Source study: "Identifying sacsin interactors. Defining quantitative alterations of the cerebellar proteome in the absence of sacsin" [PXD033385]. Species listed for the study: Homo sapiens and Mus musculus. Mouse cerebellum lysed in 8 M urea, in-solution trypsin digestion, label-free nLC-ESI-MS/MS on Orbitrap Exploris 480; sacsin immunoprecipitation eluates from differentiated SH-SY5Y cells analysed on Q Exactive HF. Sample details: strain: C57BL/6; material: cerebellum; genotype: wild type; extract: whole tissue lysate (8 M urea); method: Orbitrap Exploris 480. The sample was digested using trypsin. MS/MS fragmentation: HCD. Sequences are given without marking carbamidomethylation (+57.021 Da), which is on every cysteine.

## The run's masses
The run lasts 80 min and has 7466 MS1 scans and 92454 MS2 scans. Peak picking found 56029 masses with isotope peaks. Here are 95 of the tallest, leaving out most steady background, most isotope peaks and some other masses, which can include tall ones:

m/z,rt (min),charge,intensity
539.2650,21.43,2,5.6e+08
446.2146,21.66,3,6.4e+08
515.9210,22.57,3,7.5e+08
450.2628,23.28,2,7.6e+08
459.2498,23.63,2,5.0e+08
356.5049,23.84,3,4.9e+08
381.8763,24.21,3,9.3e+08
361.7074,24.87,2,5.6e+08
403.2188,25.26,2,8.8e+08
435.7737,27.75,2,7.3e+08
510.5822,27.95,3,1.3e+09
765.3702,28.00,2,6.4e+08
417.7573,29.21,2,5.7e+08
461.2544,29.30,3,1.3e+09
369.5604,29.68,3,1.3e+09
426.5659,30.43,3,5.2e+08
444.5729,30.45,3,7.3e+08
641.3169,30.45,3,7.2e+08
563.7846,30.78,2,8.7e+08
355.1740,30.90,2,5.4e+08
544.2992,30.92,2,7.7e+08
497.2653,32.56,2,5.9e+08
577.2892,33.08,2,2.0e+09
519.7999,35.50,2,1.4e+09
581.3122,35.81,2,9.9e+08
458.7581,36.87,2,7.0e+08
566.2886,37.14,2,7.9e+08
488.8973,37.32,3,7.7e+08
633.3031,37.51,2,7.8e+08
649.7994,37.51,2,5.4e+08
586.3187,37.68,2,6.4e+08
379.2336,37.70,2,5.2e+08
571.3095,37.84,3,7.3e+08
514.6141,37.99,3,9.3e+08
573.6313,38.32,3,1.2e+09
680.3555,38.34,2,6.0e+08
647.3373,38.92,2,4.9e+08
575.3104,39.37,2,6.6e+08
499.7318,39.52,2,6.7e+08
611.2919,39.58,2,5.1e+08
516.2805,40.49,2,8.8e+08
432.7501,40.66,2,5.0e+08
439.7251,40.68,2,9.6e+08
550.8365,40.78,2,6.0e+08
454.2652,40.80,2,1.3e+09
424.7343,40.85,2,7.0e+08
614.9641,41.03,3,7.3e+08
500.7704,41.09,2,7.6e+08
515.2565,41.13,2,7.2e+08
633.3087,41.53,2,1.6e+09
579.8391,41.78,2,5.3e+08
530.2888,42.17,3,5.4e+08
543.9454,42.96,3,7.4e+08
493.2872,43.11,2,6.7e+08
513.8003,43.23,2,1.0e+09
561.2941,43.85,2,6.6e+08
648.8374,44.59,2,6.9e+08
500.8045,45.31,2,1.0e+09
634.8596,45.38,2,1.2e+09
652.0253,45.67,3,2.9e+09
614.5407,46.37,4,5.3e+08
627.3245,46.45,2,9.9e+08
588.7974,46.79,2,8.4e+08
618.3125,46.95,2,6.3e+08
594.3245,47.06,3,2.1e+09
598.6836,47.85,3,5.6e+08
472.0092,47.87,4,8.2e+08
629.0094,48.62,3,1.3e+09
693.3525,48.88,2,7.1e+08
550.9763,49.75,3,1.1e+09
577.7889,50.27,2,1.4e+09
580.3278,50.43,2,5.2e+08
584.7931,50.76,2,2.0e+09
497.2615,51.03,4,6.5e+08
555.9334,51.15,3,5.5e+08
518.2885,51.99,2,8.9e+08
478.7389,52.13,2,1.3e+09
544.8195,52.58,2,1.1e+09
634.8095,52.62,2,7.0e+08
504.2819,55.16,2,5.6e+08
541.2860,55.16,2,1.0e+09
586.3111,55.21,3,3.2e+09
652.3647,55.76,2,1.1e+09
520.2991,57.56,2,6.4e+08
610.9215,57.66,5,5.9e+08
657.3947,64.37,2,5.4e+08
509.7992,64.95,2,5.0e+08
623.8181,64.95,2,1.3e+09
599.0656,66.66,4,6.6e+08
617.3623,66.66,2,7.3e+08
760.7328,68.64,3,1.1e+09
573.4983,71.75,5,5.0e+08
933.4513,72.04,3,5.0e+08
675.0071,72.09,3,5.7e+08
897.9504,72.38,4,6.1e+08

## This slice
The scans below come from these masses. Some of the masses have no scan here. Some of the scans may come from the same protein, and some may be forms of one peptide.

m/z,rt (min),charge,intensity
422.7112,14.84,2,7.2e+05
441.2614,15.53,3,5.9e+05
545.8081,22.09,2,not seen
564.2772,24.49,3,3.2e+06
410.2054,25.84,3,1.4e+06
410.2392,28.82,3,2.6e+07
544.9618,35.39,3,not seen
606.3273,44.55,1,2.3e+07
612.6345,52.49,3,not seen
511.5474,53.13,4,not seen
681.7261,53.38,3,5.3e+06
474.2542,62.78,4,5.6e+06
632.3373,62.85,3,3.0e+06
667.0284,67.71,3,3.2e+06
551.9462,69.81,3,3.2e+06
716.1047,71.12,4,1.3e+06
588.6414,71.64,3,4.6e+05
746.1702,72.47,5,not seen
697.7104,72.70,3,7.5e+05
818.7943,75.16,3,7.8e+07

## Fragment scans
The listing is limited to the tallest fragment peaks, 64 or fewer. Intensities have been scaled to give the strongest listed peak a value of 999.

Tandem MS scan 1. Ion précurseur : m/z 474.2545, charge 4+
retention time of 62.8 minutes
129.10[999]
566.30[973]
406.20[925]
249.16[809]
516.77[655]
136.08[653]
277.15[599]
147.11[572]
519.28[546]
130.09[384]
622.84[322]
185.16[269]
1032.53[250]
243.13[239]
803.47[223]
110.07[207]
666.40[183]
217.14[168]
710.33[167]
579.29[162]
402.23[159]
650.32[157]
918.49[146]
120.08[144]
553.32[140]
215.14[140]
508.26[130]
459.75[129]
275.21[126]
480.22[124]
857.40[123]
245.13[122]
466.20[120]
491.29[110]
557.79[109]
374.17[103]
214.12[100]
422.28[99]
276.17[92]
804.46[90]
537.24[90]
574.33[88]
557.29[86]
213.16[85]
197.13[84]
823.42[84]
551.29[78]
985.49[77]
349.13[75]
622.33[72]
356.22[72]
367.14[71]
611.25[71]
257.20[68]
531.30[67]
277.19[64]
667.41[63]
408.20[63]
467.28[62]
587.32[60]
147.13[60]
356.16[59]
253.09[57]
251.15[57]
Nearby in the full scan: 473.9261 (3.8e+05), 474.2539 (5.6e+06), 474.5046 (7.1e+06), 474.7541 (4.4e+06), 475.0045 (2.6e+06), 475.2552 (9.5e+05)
First choice: YIELMIVNDHLMFKK, 99%
Fragment ions: [(147.11, "y1"), (275.21, "y2"), (422.28, "y3"), (553.32, "y4"), (666.40, "y5"), (803.47, "y6"), (402.23, "y6^2+"), (918.49, "y7"), (459.75, "y7^2+"), (1032.53, "y8"), (516.77, "y8^2+"), (566.30, "y9^2+"), (622.84, "y10^2+"), (277.15, "b2"), (406.20, "b3"), (519.28, "b4"), (650.32, "b5"), (129.10, "y1-H2O"), (130.09, "y1-NH3"), (257.20, "y2-H2O"), (508.26, "y8-NH3^2+"), (557.29, "y9-H2O^2+"), (557.79, "y9-NH3^2+"), (249.16, "a2"), (491.29, "a4"), (622.33, "a5"), (185.16, "IV-CO internal"), (213.16, "IV internal"), (214.12, "VN internal"), (215.14, "IE-CO internal"), (217.14, "LM-CO internal"), (243.13, "IE internal"), (245.13, "LM internal"), (251.15, "HL internal"), (253.09, "DH internal"), (276.17, "FK internal"), (356.16, "ELM-H2O internal"), (356.22, "IEL internal"), (367.14, "NDH internal"), (374.17, "ELM internal"), (480.22, "NDHL internal"), (110.07, "imm H"), (120.08, "imm F"), (136.08, "imm Y")]

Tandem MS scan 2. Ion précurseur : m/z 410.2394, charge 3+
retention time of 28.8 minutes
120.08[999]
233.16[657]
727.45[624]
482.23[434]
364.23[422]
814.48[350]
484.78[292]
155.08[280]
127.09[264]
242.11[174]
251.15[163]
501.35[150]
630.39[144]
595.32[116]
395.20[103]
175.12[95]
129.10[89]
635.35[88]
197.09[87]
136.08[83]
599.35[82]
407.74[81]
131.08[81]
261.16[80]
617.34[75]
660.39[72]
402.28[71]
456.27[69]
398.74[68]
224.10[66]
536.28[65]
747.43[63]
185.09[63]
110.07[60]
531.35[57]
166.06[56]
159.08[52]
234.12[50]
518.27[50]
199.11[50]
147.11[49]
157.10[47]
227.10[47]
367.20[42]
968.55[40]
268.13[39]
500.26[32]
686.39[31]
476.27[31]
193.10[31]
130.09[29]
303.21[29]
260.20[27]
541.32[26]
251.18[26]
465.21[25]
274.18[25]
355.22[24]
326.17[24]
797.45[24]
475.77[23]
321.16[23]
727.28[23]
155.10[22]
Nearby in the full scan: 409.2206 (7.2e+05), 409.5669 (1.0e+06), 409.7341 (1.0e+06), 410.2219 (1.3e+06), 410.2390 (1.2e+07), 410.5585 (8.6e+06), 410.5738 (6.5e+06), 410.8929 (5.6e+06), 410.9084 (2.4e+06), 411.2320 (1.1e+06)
First choice: FIGPSPEVVRK, 99%
Fragment ions: [(147.11, "y1"), (303.21, "y2"), (402.28, "y3"), (501.35, "y4"), (251.18, "y4^2+"), (630.39, "y5"), (727.45, "y6"), (364.23, "y6^2+"), (814.48, "y7"), (407.74, "y7^2+"), (456.27, "y8^2+"), (968.55, "y9"), (484.78, "y9^2+"), (541.32, "y10^2+"), (261.16, "b2"), (129.10, "y1-H2O"), (130.09, "y1-NH3"), (355.22, "y6-H2O^2+"), (797.45, "y7-NH3"), (398.74, "y7-H2O^2+"), (475.77, "y9-H2O^2+"), (476.27, "y9-NH3^2+"), (233.16, "a2"), (127.09, "GP-CO internal"), (155.08, "GP internal"), (157.10, "PS-CO internal"), (185.09, "PS internal"), (199.11, "PE-CO internal"), (224.10, "GPS-H2O internal"), (227.10, "PE internal"), (242.11, "GPS internal"), (120.08, "imm F")]
Probably co-isolated: IHPTSVISGYR, charge 3, m/z 410.56; its peaks: y1 175.12, b2 251.15, y3 395.20, y4 482.23, b5 536.28, y5 595.32, b6 635.35

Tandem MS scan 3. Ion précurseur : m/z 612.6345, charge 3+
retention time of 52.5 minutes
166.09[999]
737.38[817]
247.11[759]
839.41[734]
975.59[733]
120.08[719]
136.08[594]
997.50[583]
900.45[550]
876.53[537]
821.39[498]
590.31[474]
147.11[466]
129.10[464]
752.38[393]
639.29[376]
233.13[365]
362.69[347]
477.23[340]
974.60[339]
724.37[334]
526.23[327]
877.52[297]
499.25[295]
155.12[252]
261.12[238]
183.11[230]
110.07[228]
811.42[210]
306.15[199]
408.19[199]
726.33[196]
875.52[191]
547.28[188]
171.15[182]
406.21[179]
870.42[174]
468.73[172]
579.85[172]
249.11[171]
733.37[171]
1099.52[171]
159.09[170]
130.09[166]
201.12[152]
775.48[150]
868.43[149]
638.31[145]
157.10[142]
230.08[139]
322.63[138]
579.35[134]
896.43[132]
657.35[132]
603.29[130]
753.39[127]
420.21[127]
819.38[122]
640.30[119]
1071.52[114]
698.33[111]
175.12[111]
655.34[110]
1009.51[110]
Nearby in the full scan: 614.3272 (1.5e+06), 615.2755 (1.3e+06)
First choice: FDRGYISPYFINTS(fo)K, 65%; or FDRGYISPYFINT(fo)SK, 25%
Fragment ions for the leading candidate: [(147.11, "y1"), (477.23, "y4"), (590.31, "y5"), (737.38, "y6"), (900.45, "y7"), (997.50, "y8"), (499.25, "y8^2+"), (639.29, "b5"), (752.38, "b6"), (839.41, "b7"), (420.21, "b7^2+"), (468.73, "b8^2+"), (1099.52, "b9"), (129.10, "y1-H2O"), (130.09, "y1-NH3"), (821.39, "b7-H2O"), (724.37, "a6"), (1071.52, "a9"), (408.19, "PYF internal"), (120.08, "imm F"), (136.08, "imm Y")]

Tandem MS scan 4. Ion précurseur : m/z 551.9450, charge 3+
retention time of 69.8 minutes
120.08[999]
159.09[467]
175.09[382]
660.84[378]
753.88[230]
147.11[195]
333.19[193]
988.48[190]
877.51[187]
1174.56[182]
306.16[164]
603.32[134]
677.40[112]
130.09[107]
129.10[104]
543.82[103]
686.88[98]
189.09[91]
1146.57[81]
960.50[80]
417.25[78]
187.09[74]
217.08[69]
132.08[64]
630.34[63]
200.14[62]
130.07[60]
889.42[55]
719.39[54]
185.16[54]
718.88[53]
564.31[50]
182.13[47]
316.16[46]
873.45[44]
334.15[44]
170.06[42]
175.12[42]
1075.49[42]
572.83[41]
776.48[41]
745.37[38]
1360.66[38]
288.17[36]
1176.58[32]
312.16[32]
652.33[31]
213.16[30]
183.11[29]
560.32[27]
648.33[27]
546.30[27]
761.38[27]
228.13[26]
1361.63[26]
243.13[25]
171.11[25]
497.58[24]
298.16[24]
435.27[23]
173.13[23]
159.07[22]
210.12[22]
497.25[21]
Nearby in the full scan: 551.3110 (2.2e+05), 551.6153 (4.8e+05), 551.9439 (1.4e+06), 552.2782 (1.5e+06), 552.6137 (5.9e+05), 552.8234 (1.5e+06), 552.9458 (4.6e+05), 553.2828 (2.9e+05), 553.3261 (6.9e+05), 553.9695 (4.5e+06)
First choice: FWDNFLRDGAVWK, 99%
Fragment ions: [(147.11, "y1"), (333.19, "y2"), (560.32, "y5"), (546.30, "y9^2+"), (603.32, "y10^2+"), (660.84, "y11^2+"), (753.88, "y12^2+"), (334.15, "b2"), (129.10, "y1-H2O"), (130.09, "y1-NH3"), (316.16, "y2-NH3"), (652.33, "y11-NH3^2+"), (306.16, "a2"), (171.11, "AV internal"), (120.08, "imm F"), (159.09, "imm W")]
Probably co-isolated: QVTVLELFR, charge 2, m/z 552.82; its peaks: y1 175.12, b2 228.13, y3 435.27, y4 564.31, y5 677.40, y7 877.51

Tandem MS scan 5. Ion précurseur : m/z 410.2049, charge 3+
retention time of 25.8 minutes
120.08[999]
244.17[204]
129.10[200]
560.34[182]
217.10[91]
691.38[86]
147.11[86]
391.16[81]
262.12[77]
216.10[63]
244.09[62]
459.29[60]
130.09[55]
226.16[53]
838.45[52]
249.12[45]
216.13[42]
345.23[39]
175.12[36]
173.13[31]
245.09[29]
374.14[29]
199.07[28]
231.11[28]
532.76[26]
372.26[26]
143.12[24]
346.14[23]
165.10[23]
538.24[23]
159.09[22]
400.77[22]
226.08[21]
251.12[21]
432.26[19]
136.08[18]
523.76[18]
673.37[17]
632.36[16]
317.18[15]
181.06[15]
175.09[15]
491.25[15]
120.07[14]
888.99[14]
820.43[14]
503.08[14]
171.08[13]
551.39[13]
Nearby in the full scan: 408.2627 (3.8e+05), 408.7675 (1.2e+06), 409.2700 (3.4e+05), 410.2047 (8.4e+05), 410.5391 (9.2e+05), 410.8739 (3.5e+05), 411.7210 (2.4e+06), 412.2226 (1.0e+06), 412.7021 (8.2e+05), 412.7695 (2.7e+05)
First choice: FNEFMTSKPK, 99%
Fragment ions: [(147.11, "y1"), (244.17, "y2"), (372.26, "y3"), (459.29, "y4"), (560.34, "y5"), (691.38, "y6"), (838.45, "y7"), (262.12, "b2"), (391.16, "b3"), (129.10, "y1-H2O"), (130.09, "y1-NH3"), (226.16, "y2-H2O"), (673.37, "y6-H2O"), (245.09, "b2-NH3"), (374.14, "b3-NH3"), (216.10, "NE-CO internal"), (216.13, "SK internal"), (226.08, "NE-H2O internal"), (244.09, "NE internal"), (317.18, "TSK internal"), (120.08, "imm F")]

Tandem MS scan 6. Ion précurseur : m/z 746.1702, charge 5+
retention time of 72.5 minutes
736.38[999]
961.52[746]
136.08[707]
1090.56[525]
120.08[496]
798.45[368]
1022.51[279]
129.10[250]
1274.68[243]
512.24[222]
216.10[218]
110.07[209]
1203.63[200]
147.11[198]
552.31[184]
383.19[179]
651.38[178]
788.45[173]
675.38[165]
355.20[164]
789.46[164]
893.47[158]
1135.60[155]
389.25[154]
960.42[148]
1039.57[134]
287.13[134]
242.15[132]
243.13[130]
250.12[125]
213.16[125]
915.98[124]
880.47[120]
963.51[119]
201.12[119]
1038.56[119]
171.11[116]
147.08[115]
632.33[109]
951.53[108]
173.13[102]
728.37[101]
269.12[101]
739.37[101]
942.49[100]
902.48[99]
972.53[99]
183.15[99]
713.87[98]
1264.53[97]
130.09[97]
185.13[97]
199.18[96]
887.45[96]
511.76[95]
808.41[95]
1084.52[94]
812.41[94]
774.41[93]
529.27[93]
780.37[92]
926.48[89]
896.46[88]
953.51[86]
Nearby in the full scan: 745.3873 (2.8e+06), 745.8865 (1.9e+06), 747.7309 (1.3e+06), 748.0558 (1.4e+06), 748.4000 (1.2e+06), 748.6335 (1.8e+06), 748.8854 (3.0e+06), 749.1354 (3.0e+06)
First choice: SVRAGLQSLETSGHLEDDFDM(ox)FALTRGSSLADQR at M+1, 30%
Fragment ions: [(1090.56, "y10"), (1203.63, "y11"), (1274.68, "y12"), (110.07, "imm H"), (120.08, "imm F")]

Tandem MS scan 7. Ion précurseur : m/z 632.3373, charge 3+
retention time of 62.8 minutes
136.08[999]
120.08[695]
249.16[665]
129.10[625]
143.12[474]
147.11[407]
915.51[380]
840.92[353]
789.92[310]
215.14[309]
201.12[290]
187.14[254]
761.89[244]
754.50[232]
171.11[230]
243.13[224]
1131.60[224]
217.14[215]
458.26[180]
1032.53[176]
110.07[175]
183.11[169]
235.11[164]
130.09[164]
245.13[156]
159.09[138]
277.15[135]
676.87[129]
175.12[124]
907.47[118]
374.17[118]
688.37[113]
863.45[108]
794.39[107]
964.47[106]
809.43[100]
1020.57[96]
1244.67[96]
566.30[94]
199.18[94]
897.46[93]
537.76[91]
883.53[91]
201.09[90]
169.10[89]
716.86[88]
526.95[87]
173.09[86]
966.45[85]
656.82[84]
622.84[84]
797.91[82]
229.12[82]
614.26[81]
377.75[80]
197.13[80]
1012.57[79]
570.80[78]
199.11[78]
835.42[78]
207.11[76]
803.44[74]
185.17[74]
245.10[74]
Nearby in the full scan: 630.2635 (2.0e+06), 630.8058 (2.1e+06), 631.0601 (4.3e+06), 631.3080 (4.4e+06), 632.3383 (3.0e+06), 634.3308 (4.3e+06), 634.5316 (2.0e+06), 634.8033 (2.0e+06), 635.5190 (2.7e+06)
First choice: YIELMIVNDHLMFKK at M+1, 90%
Fragment ions: [(147.11, "y1"), (1032.53, "y8"), (1131.60, "y9"), (566.30, "y9^2+"), (1244.67, "y10"), (622.84, "y10^2+"), (688.37, "y11^2+"), (809.43, "y13^2+"), (277.15, "b2"), (129.10, "y1-H2O"), (130.09, "y1-NH3"), (249.16, "a2"), (374.17, "ELM internal"), (110.07, "imm H"), (120.08, "imm F"), (136.08, "imm Y")]

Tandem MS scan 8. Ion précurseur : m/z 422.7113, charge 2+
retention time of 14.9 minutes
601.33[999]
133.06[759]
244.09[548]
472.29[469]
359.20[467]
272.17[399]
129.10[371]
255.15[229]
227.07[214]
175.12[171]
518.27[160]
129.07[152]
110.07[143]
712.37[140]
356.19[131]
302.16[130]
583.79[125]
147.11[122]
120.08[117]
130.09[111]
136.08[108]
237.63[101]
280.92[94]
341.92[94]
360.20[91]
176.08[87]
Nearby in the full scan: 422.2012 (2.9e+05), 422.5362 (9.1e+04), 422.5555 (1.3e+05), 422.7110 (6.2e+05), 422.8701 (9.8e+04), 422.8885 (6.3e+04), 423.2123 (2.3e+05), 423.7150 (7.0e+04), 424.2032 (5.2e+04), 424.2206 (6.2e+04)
First choice: DQELSPR, 99%
Fragment ions: [(175.12, "y1"), (272.17, "y2"), (359.20, "y3"), (472.29, "y4"), (601.33, "y5"), (244.09, "b2"), (255.15, "y2-NH3"), (712.37, "y6-NH3"), (356.19, "y6-H2O^2+"), (227.07, "b2-NH3")]

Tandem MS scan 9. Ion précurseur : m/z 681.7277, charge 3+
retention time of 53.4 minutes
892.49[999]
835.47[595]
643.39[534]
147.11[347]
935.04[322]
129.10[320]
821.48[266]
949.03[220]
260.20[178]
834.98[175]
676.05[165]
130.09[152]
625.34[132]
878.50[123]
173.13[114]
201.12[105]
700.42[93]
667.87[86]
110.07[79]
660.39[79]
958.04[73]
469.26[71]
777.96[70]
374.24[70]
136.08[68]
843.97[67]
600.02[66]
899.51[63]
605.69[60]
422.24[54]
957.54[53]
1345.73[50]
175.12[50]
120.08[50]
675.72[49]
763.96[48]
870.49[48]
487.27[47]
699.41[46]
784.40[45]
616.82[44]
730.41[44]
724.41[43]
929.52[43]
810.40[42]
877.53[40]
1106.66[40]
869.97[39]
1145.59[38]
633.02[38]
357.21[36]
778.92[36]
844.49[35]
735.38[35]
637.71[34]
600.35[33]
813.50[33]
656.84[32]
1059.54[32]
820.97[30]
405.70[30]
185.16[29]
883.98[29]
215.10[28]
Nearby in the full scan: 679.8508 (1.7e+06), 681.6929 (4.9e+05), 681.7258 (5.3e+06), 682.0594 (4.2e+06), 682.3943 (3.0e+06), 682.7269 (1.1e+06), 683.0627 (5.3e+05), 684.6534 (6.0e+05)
First choice: DLPRIEGRPGASLPPLNLK, 90%
Fragment ions: [(147.11, "y1"), (260.20, "y2"), (374.24, "y3"), (1106.66, "y11"), (660.39, "y13^2+"), (605.69, "y17^3+"), (643.39, "y18^3+"), (724.41, "b6"), (469.26, "b8^2+"), (625.34, "b12^2+"), (730.41, "b14^2+"), (778.92, "b15^2+"), (835.47, "b16^2+"), (892.49, "b17^2+"), (949.03, "b18^2+"), (129.10, "y1-H2O"), (130.09, "y1-NH3"), (357.21, "y3-NH3"), (899.51, "y17-NH3^2+"), (1145.59, "b11-NH3"), (616.82, "b12-NH3^2+"), (1345.73, "b13-NH3"), (883.98, "b17-NH3^2+"), (201.12, "a2"), (675.72, "parent-H2O^3+"), (676.05, "parent-NH3^3+"), (422.24, "PPLN internal")]

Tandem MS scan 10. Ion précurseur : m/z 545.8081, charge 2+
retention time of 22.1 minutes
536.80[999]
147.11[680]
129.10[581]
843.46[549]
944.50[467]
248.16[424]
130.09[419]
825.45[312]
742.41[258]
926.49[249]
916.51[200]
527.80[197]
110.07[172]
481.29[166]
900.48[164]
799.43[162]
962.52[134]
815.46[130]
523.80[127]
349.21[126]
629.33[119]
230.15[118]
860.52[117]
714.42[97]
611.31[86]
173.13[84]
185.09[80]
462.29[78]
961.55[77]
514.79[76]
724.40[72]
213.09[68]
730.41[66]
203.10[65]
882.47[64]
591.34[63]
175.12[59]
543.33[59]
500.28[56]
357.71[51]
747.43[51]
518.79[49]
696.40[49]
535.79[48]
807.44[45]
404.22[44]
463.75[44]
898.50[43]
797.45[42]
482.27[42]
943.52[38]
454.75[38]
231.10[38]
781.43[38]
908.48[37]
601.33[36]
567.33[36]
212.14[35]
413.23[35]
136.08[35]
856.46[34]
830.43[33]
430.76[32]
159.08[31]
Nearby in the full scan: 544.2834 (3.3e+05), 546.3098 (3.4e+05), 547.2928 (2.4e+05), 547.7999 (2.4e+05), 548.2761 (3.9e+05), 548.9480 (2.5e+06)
First choice: ETIRELTTK, 99%
Fragment ions: [(147.11, "y1"), (248.16, "y2"), (349.21, "y3"), (462.29, "y4"), (591.34, "y5"), (747.43, "y6"), (860.52, "y7"), (430.76, "y7^2+"), (481.29, "y8^2+"), (231.10, "b2"), (500.28, "b4"), (629.33, "b5"), (742.41, "b6"), (843.46, "b7"), (944.50, "b8"), (129.10, "y1-H2O"), (130.09, "y1-NH3"), (230.15, "y2-H2O"), (730.41, "y6-NH3"), (213.09, "b2-H2O"), (482.27, "b4-H2O"), (611.31, "b5-H2O"), (724.40, "b6-H2O"), (825.45, "b7-H2O"), (413.23, "b7-H2O^2+"), (926.49, "b8-H2O"), (463.75, "b8-H2O^2+"), (203.10, "a2"), (601.33, "a5"), (714.42, "a6"), (815.46, "a7"), (916.51, "a8"), (536.80, "parent-H2O^2+")]

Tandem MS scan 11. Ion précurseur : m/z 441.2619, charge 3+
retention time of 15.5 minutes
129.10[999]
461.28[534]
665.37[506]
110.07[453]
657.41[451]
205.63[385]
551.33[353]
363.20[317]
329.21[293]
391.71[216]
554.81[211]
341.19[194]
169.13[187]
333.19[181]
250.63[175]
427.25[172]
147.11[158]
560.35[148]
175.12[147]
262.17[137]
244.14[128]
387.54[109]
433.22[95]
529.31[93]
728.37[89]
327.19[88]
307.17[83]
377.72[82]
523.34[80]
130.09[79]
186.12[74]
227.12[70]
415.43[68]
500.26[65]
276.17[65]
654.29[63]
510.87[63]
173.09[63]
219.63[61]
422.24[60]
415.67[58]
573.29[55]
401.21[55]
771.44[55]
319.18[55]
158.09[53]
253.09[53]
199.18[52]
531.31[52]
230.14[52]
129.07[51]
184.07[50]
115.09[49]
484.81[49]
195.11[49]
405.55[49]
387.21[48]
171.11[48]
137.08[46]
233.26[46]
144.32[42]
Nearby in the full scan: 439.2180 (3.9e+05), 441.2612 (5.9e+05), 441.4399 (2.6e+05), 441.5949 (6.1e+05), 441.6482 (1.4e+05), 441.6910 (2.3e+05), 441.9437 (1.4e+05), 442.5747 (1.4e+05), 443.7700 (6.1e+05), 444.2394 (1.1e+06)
First choice: SRPPLNPVSARK, 99%
Fragment ions: [(147.11, "y1"), (461.28, "y4"), (560.35, "y5"), (657.41, "y6"), (329.21, "y6^2+"), (771.44, "y7"), (244.14, "b2"), (341.19, "b3"), (219.63, "b4^2+"), (551.33, "b5"), (276.17, "b5^2+"), (665.37, "b6"), (333.19, "b6^2+"), (129.10, "y1-H2O"), (130.09, "y1-NH3"), (377.72, "y7-NH3^2+"), (531.31, "y10-NH3^2+"), (227.12, "b2-NH3"), (523.34, "a5"), (422.24, "PPLN internal")]

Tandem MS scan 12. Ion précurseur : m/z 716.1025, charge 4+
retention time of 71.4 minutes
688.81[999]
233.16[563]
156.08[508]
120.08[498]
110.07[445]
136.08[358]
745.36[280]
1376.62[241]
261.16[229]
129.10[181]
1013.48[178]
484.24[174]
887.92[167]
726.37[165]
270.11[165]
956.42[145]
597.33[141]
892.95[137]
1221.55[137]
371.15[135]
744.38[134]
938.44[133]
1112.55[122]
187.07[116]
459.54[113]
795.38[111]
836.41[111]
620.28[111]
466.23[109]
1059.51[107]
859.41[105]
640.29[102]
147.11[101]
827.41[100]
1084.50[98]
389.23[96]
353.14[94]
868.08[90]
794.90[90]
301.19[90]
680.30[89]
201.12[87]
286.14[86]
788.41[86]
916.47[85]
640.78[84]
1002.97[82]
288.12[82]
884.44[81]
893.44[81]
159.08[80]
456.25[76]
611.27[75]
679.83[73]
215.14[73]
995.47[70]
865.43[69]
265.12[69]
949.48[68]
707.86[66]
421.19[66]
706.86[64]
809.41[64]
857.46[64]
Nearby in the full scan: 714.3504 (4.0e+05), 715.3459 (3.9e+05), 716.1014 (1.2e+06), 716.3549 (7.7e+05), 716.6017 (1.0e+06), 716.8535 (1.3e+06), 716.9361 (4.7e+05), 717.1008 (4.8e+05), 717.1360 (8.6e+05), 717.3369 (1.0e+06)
First choice: IFPGDTILETGEVIPPMRDFPDQHH, 99%
Fragment ions: [(156.08, "y1"), (421.19, "y3"), (640.29, "y10^2+"), (1376.62, "y11"), (688.81, "y11^2+"), (459.54, "y11^3+"), (745.36, "y12^2+"), (859.41, "y14^2+"), (887.92, "y15^2+"), (938.44, "y16^2+"), (1002.97, "y17^2+"), (1059.51, "y18^2+"), (261.16, "b2"), (680.30, "y11-NH3^2+"), (233.16, "a2"), (159.08, "TG internal"), (187.07, "GE internal"), (215.14, "TI internal"), (270.11, "PGD internal"), (286.14, "GEV internal"), (288.12, "ETG internal"), (371.15, "PGDT internal"), (484.24, "PGDTI internal"), (597.33, "PGDTIL internal"), (110.07, "imm H"), (120.08, "imm F")]

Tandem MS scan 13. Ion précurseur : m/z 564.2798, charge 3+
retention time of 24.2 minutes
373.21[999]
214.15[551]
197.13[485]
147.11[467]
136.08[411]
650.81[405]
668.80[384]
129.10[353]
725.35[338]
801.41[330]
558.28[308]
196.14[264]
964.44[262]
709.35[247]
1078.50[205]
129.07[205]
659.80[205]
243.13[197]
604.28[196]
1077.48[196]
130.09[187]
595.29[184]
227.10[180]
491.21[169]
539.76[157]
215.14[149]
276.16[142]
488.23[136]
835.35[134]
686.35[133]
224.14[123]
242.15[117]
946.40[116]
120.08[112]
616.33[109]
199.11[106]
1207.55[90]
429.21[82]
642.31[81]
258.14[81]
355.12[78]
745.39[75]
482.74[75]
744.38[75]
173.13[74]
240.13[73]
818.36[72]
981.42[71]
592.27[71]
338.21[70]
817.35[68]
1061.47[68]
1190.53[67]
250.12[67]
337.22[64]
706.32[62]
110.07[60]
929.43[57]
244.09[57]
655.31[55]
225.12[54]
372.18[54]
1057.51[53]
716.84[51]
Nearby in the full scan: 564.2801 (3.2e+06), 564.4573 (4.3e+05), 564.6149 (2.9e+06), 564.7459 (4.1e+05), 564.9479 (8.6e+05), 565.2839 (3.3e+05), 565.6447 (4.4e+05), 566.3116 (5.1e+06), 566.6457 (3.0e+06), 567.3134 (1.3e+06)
First choice: QILEENYGQKDPEK, 99%
Fragment ions: [(147.11, "y1"), (276.16, "y2"), (373.21, "y3"), (488.23, "y4"), (616.33, "y5"), (744.38, "y6"), (801.41, "y7"), (482.74, "y8^2+"), (1078.50, "y9"), (539.76, "y9^2+"), (1207.55, "y10"), (604.28, "y10^2+"), (668.80, "y11^2+"), (725.35, "y12^2+"), (242.15, "b2"), (129.10, "y1-H2O"), (130.09, "y1-NH3"), (258.14, "y2-H2O"), (1190.53, "y10-NH3"), (659.80, "y11-H2O^2+"), (224.14, "b2-H2O"), (225.12, "b2-NH3"), (337.22, "b3-H2O"), (338.21, "b3-NH3"), (709.35, "b6-H2O"), (929.43, "b8-H2O"), (650.81, "b11-H2O^2+"), (214.15, "a2"), (558.28, "parent-H2O^3+"), (199.11, "PE-CO internal"), (215.14, "LE-CO internal"), (227.10, "PE internal"), (243.13, "LE internal"), (244.09, "EN internal"), (429.21, "GQKD internal"), (136.08, "imm Y")]

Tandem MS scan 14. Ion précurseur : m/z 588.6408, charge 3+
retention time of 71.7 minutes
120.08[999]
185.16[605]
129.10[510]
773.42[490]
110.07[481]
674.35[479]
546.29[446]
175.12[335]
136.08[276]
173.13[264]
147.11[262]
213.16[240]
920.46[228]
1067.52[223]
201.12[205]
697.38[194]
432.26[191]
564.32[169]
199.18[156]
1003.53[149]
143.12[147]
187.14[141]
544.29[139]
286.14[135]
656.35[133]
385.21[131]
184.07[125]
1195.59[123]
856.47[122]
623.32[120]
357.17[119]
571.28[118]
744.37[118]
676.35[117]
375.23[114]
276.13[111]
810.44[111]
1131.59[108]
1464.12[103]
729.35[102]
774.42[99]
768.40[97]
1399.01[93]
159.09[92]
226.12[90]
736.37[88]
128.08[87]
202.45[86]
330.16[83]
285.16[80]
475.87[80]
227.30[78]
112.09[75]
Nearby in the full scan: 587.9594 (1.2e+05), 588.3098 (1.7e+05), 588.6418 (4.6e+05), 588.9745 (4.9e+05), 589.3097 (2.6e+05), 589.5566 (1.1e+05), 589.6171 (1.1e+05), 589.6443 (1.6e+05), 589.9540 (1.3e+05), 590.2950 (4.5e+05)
First choice: IVGDLAQFM(ox)VQNGLSR, 99%
Fragment ions: [(175.12, "y1"), (375.23, "y3"), (432.26, "y4"), (546.29, "y5"), (674.35, "y6"), (773.42, "y7"), (920.46, "y8"), (1067.52, "y9"), (1195.59, "y10"), (213.16, "b2"), (385.21, "b4"), (697.38, "b7"), (656.35, "y6-H2O"), (1003.53, "y9-CH4SO"), (1131.59, "y10-CH4SO"), (185.16, "a2"), (173.13, "LS-CO internal"), (201.12, "LS internal"), (276.13, "QF internal"), (286.14, "GDL internal"), (357.17, "GDLA internal"), (112.09, "imm R-NH3"), (120.08, "imm F")]

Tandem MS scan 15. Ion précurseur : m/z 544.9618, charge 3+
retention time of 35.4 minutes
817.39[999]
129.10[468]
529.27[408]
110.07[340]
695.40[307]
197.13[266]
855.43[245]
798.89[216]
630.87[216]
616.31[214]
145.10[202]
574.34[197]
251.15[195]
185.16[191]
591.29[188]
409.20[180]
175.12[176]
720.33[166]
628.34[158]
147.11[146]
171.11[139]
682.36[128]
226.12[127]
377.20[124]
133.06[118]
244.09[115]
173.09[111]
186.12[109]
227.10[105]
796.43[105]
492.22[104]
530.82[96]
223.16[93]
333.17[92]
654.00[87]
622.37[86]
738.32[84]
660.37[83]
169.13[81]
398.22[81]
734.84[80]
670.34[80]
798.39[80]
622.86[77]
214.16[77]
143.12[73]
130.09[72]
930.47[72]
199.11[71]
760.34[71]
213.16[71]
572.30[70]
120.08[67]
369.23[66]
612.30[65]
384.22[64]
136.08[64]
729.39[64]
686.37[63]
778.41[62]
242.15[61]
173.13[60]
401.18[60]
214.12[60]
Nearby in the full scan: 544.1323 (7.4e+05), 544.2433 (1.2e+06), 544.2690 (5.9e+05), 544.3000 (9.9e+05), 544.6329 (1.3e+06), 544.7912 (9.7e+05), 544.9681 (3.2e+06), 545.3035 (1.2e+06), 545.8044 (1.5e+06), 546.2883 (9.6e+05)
First choice: DQELSPREPVLPPR, 90%
Fragment ions: [(175.12, "y1"), (369.23, "y3"), (530.82, "y9^2+"), (574.34, "y10^2+"), (630.87, "y11^2+"), (695.40, "y12^2+"), (244.09, "b2"), (622.37, "y11-NH3^2+")]
Probably co-isolated: QLESNKIPEVDMAR, charge 3, m/z 543.95; its peaks: b2 242.15, y3 377.20, y4 492.22, y5 591.29, y6 720.33, y7 817.39, y8 930.47

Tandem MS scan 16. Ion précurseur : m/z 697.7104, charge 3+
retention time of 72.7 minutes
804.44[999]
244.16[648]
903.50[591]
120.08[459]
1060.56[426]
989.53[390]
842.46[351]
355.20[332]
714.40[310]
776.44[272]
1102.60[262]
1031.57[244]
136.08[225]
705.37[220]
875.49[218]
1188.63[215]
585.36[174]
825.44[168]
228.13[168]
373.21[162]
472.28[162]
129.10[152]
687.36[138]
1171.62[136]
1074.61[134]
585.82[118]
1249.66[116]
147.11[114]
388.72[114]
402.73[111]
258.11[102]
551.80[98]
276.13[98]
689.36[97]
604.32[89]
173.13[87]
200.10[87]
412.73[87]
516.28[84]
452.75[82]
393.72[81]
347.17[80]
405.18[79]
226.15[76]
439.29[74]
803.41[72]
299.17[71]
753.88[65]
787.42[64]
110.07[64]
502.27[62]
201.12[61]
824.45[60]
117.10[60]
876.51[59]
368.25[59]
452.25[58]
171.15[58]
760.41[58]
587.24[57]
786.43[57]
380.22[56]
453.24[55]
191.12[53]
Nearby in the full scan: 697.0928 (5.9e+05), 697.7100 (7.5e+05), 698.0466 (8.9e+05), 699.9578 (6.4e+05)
First choice: YNRGLTVVQAFQELVEPK, 99%
Fragment ions: [(147.11, "y1"), (244.16, "y2"), (373.21, "y3"), (472.28, "y4"), (585.36, "y5"), (714.40, "y6"), (842.46, "y7"), (989.53, "y8"), (1060.56, "y9"), (1188.63, "y10"), (604.32, "b5"), (705.37, "b6"), (804.44, "b7"), (402.73, "b7^2+"), (903.50, "b8"), (452.25, "b8^2+"), (1031.57, "b9"), (516.28, "b9^2+"), (1102.60, "b10"), (551.80, "b10^2+"), (1249.66, "b11"), (689.36, "b12^2+"), (753.88, "b13^2+"), (129.10, "y1-H2O"), (226.15, "y2-H2O"), (355.20, "y3-H2O"), (824.45, "y7-H2O"), (825.44, "y7-NH3"), (412.73, "y7-H2O^2+"), (585.82, "y10-H2O^2+"), (687.36, "b6-H2O"), (786.43, "b7-H2O"), (393.72, "b7-H2O^2+"), (776.44, "a7"), (1074.61, "a10"), (173.13, "TV-CO internal"), (200.10, "QA internal"), (201.12, "TV internal"), (228.13, "VQ internal"), (258.11, "QE internal"), (276.13, "FQ internal"), (299.17, "VQA internal"), (347.17, "QAF internal"), (405.18, "FQE internal"), (120.08, "imm F"), (136.08, "imm Y")]

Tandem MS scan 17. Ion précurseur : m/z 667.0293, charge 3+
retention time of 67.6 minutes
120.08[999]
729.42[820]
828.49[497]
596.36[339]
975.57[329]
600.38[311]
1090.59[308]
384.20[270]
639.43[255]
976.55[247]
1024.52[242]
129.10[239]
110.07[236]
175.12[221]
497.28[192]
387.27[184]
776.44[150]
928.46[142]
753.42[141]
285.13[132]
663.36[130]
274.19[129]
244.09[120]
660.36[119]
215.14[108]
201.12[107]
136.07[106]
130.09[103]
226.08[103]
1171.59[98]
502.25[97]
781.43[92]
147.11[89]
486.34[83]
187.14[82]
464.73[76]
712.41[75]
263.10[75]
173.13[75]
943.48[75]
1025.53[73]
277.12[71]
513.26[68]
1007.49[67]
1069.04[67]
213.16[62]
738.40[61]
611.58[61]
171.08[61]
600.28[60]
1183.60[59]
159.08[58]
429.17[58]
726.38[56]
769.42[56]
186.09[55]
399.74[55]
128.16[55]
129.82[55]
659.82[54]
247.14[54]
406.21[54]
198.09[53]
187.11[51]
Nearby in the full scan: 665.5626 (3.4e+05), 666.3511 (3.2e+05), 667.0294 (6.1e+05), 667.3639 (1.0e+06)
First choice: FHVLVANQDFVENVLVR, 99%
Fragment ions: [(175.12, "y1"), (274.19, "y2"), (387.27, "y3"), (486.34, "y4"), (600.38, "y5"), (729.42, "y6"), (828.49, "y7"), (975.57, "y8"), (1090.59, "y9"), (285.13, "b2"), (384.20, "b3"), (497.28, "b4"), (596.36, "b5"), (781.43, "b7"), (1024.52, "b9"), (1171.59, "b10"), (712.41, "y6-NH3"), (1007.49, "b9-NH3"), (186.09, "AN internal"), (213.16, "VL internal"), (244.09, "QD internal"), (247.14, "FV internal"), (263.10, "DF internal"), (429.17, "ANQD internal"), (110.07, "imm H"), (120.08, "imm F")]

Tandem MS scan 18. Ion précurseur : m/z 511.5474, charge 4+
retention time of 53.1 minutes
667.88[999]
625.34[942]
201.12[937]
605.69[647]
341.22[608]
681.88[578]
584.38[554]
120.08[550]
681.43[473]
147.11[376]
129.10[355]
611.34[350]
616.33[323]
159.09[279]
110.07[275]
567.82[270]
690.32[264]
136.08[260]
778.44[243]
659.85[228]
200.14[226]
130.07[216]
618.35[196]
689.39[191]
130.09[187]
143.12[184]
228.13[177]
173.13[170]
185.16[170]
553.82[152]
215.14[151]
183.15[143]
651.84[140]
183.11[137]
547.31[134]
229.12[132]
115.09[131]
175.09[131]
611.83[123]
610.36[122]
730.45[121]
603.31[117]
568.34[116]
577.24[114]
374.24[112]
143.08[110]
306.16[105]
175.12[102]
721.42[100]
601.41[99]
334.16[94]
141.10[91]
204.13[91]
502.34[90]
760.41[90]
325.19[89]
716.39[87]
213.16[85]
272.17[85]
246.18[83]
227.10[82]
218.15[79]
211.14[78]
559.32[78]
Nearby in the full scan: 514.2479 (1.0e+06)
Same neutral mass as scan 9, in a different charge state and at about the same time. Recurring here: that scan's b12^2+, y1, y3 and y17^3+.
First choice: DLPRIEGRPGASLPPLNLK, 90%
Fragment ions: [(147.11, "y1"), (374.24, "y3"), (584.38, "y5"), (681.43, "y6"), (341.22, "y6^2+"), (605.69, "y17^3+"), (229.12, "b2"), (625.34, "b12^2+"), (681.88, "b13^2+"), (129.10, "y1-H2O"), (130.09, "y1-NH3"), (616.33, "b12-H2O^2+"), (201.12, "a2"), (183.15, "LP-CO internal"), (200.14, "LN-CO internal"), (211.14, "LP internal"), (228.13, "LN internal"), (325.19, "PLN internal")]

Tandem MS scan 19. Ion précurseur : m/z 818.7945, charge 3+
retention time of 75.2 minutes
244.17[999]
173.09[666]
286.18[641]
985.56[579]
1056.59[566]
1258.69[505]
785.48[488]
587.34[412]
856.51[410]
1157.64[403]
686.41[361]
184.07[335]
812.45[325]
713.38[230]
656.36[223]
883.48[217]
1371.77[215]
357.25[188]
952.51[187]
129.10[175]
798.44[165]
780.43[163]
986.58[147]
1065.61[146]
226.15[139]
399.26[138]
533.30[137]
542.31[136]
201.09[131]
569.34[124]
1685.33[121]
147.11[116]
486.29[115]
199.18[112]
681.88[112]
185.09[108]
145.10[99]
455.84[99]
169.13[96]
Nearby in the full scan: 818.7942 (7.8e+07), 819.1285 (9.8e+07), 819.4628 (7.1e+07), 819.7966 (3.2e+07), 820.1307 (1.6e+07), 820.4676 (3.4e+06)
First choice: TALLDAAGVASLLTTAEAVVTEIPK, 99%
Fragment ions: [(147.11, "y1"), (244.17, "y2"), (357.25, "y3"), (486.29, "y4"), (587.34, "y5"), (686.41, "y6"), (785.48, "y7"), (856.51, "y8"), (985.56, "y9"), (1056.59, "y10"), (1157.64, "y11"), (1258.69, "y12"), (1371.77, "y13"), (173.09, "b2"), (286.18, "b3"), (399.26, "b4"), (656.36, "b7"), (713.38, "b8"), (812.45, "b9"), (883.48, "b10"), (129.10, "y1-H2O"), (226.15, "y2-H2O"), (569.34, "y5-H2O"), (952.51, "b11-H2O"), (145.10, "a2"), (201.09, "AE internal")]

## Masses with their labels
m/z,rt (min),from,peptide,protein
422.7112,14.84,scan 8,DQELSPR,Ndufb6
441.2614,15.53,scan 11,SRPPLNPVSARK,Spire1
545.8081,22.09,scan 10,ETIRELTTK,Nptx1
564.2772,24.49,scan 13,QILEENYGQKDPEK,Fdps
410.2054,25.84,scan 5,FNEFMTSKPK,Fnbp1
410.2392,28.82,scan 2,FIGPSPEVVRK,Pc
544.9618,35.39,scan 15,DQELSPREPVLPPR,Ndufb6
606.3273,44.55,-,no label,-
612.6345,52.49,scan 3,FDRGYISPYFINTS(fo)K (site uncertain),Hspd1
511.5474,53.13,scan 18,DLPRIEGRPGASLPPLNLK,Pc
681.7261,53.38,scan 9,DLPRIEGRPGASLPPLNLK,Pc
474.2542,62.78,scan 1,YIELMIVNDHLMFKK,Adam22
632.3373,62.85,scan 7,YIELMIVNDHLMFKK at M+1,Adam22
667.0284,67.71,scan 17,FHVLVANQDFVENVLVR,Tom1
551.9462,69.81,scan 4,FWDNFLRDGAVWK,Ndufb6
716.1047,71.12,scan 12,IFPGDTILETGEVIPPMRDFPDQHH,Ndufb6
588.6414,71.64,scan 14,IVGDLAQFM(ox)VQNGLSR,Pc
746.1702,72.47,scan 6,SVRAGLQSLETSGHLEDDFDM(ox)FALTRGSSLADQR at M+1 (only a guess),"Tom1, if the peptide is right"
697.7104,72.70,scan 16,YNRGLTVVQAFQELVEPK,Fdps
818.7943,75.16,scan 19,TALLDAAGVASLLTTAEAVVTEIPK,Hspd1

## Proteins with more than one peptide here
- Scans 2, 9, 14 and 18: 3 peptides of Pyruvate carboxylase, mitochondrial (Pc, Q05920). These scans cover residues 138-148, 913-928 and 970-988 of its 1178 residues.
- Scans 3 and 19: 2 peptides of 60 kDa heat shock protein, mitochondrial (Hspd1, P63038). These scans cover residues 219-233 and 527-551 of its 573 residues.
- Scans 4, 8, 12 and 15: 4 peptides of NADH dehydrogenase [ubiquinone] 1 beta subcomplex subunit 6 (Ndufb6, Q3UIU2). These scans cover residues 25-38, 46-58 and 104-128 of its 128 residues.
- Scans 13 and 16: 2 peptides of Farnesyl pyrophosphate synthase (Fdps, Q920E5). These scans cover residues 58-75 and 284-297 of its 353 residues.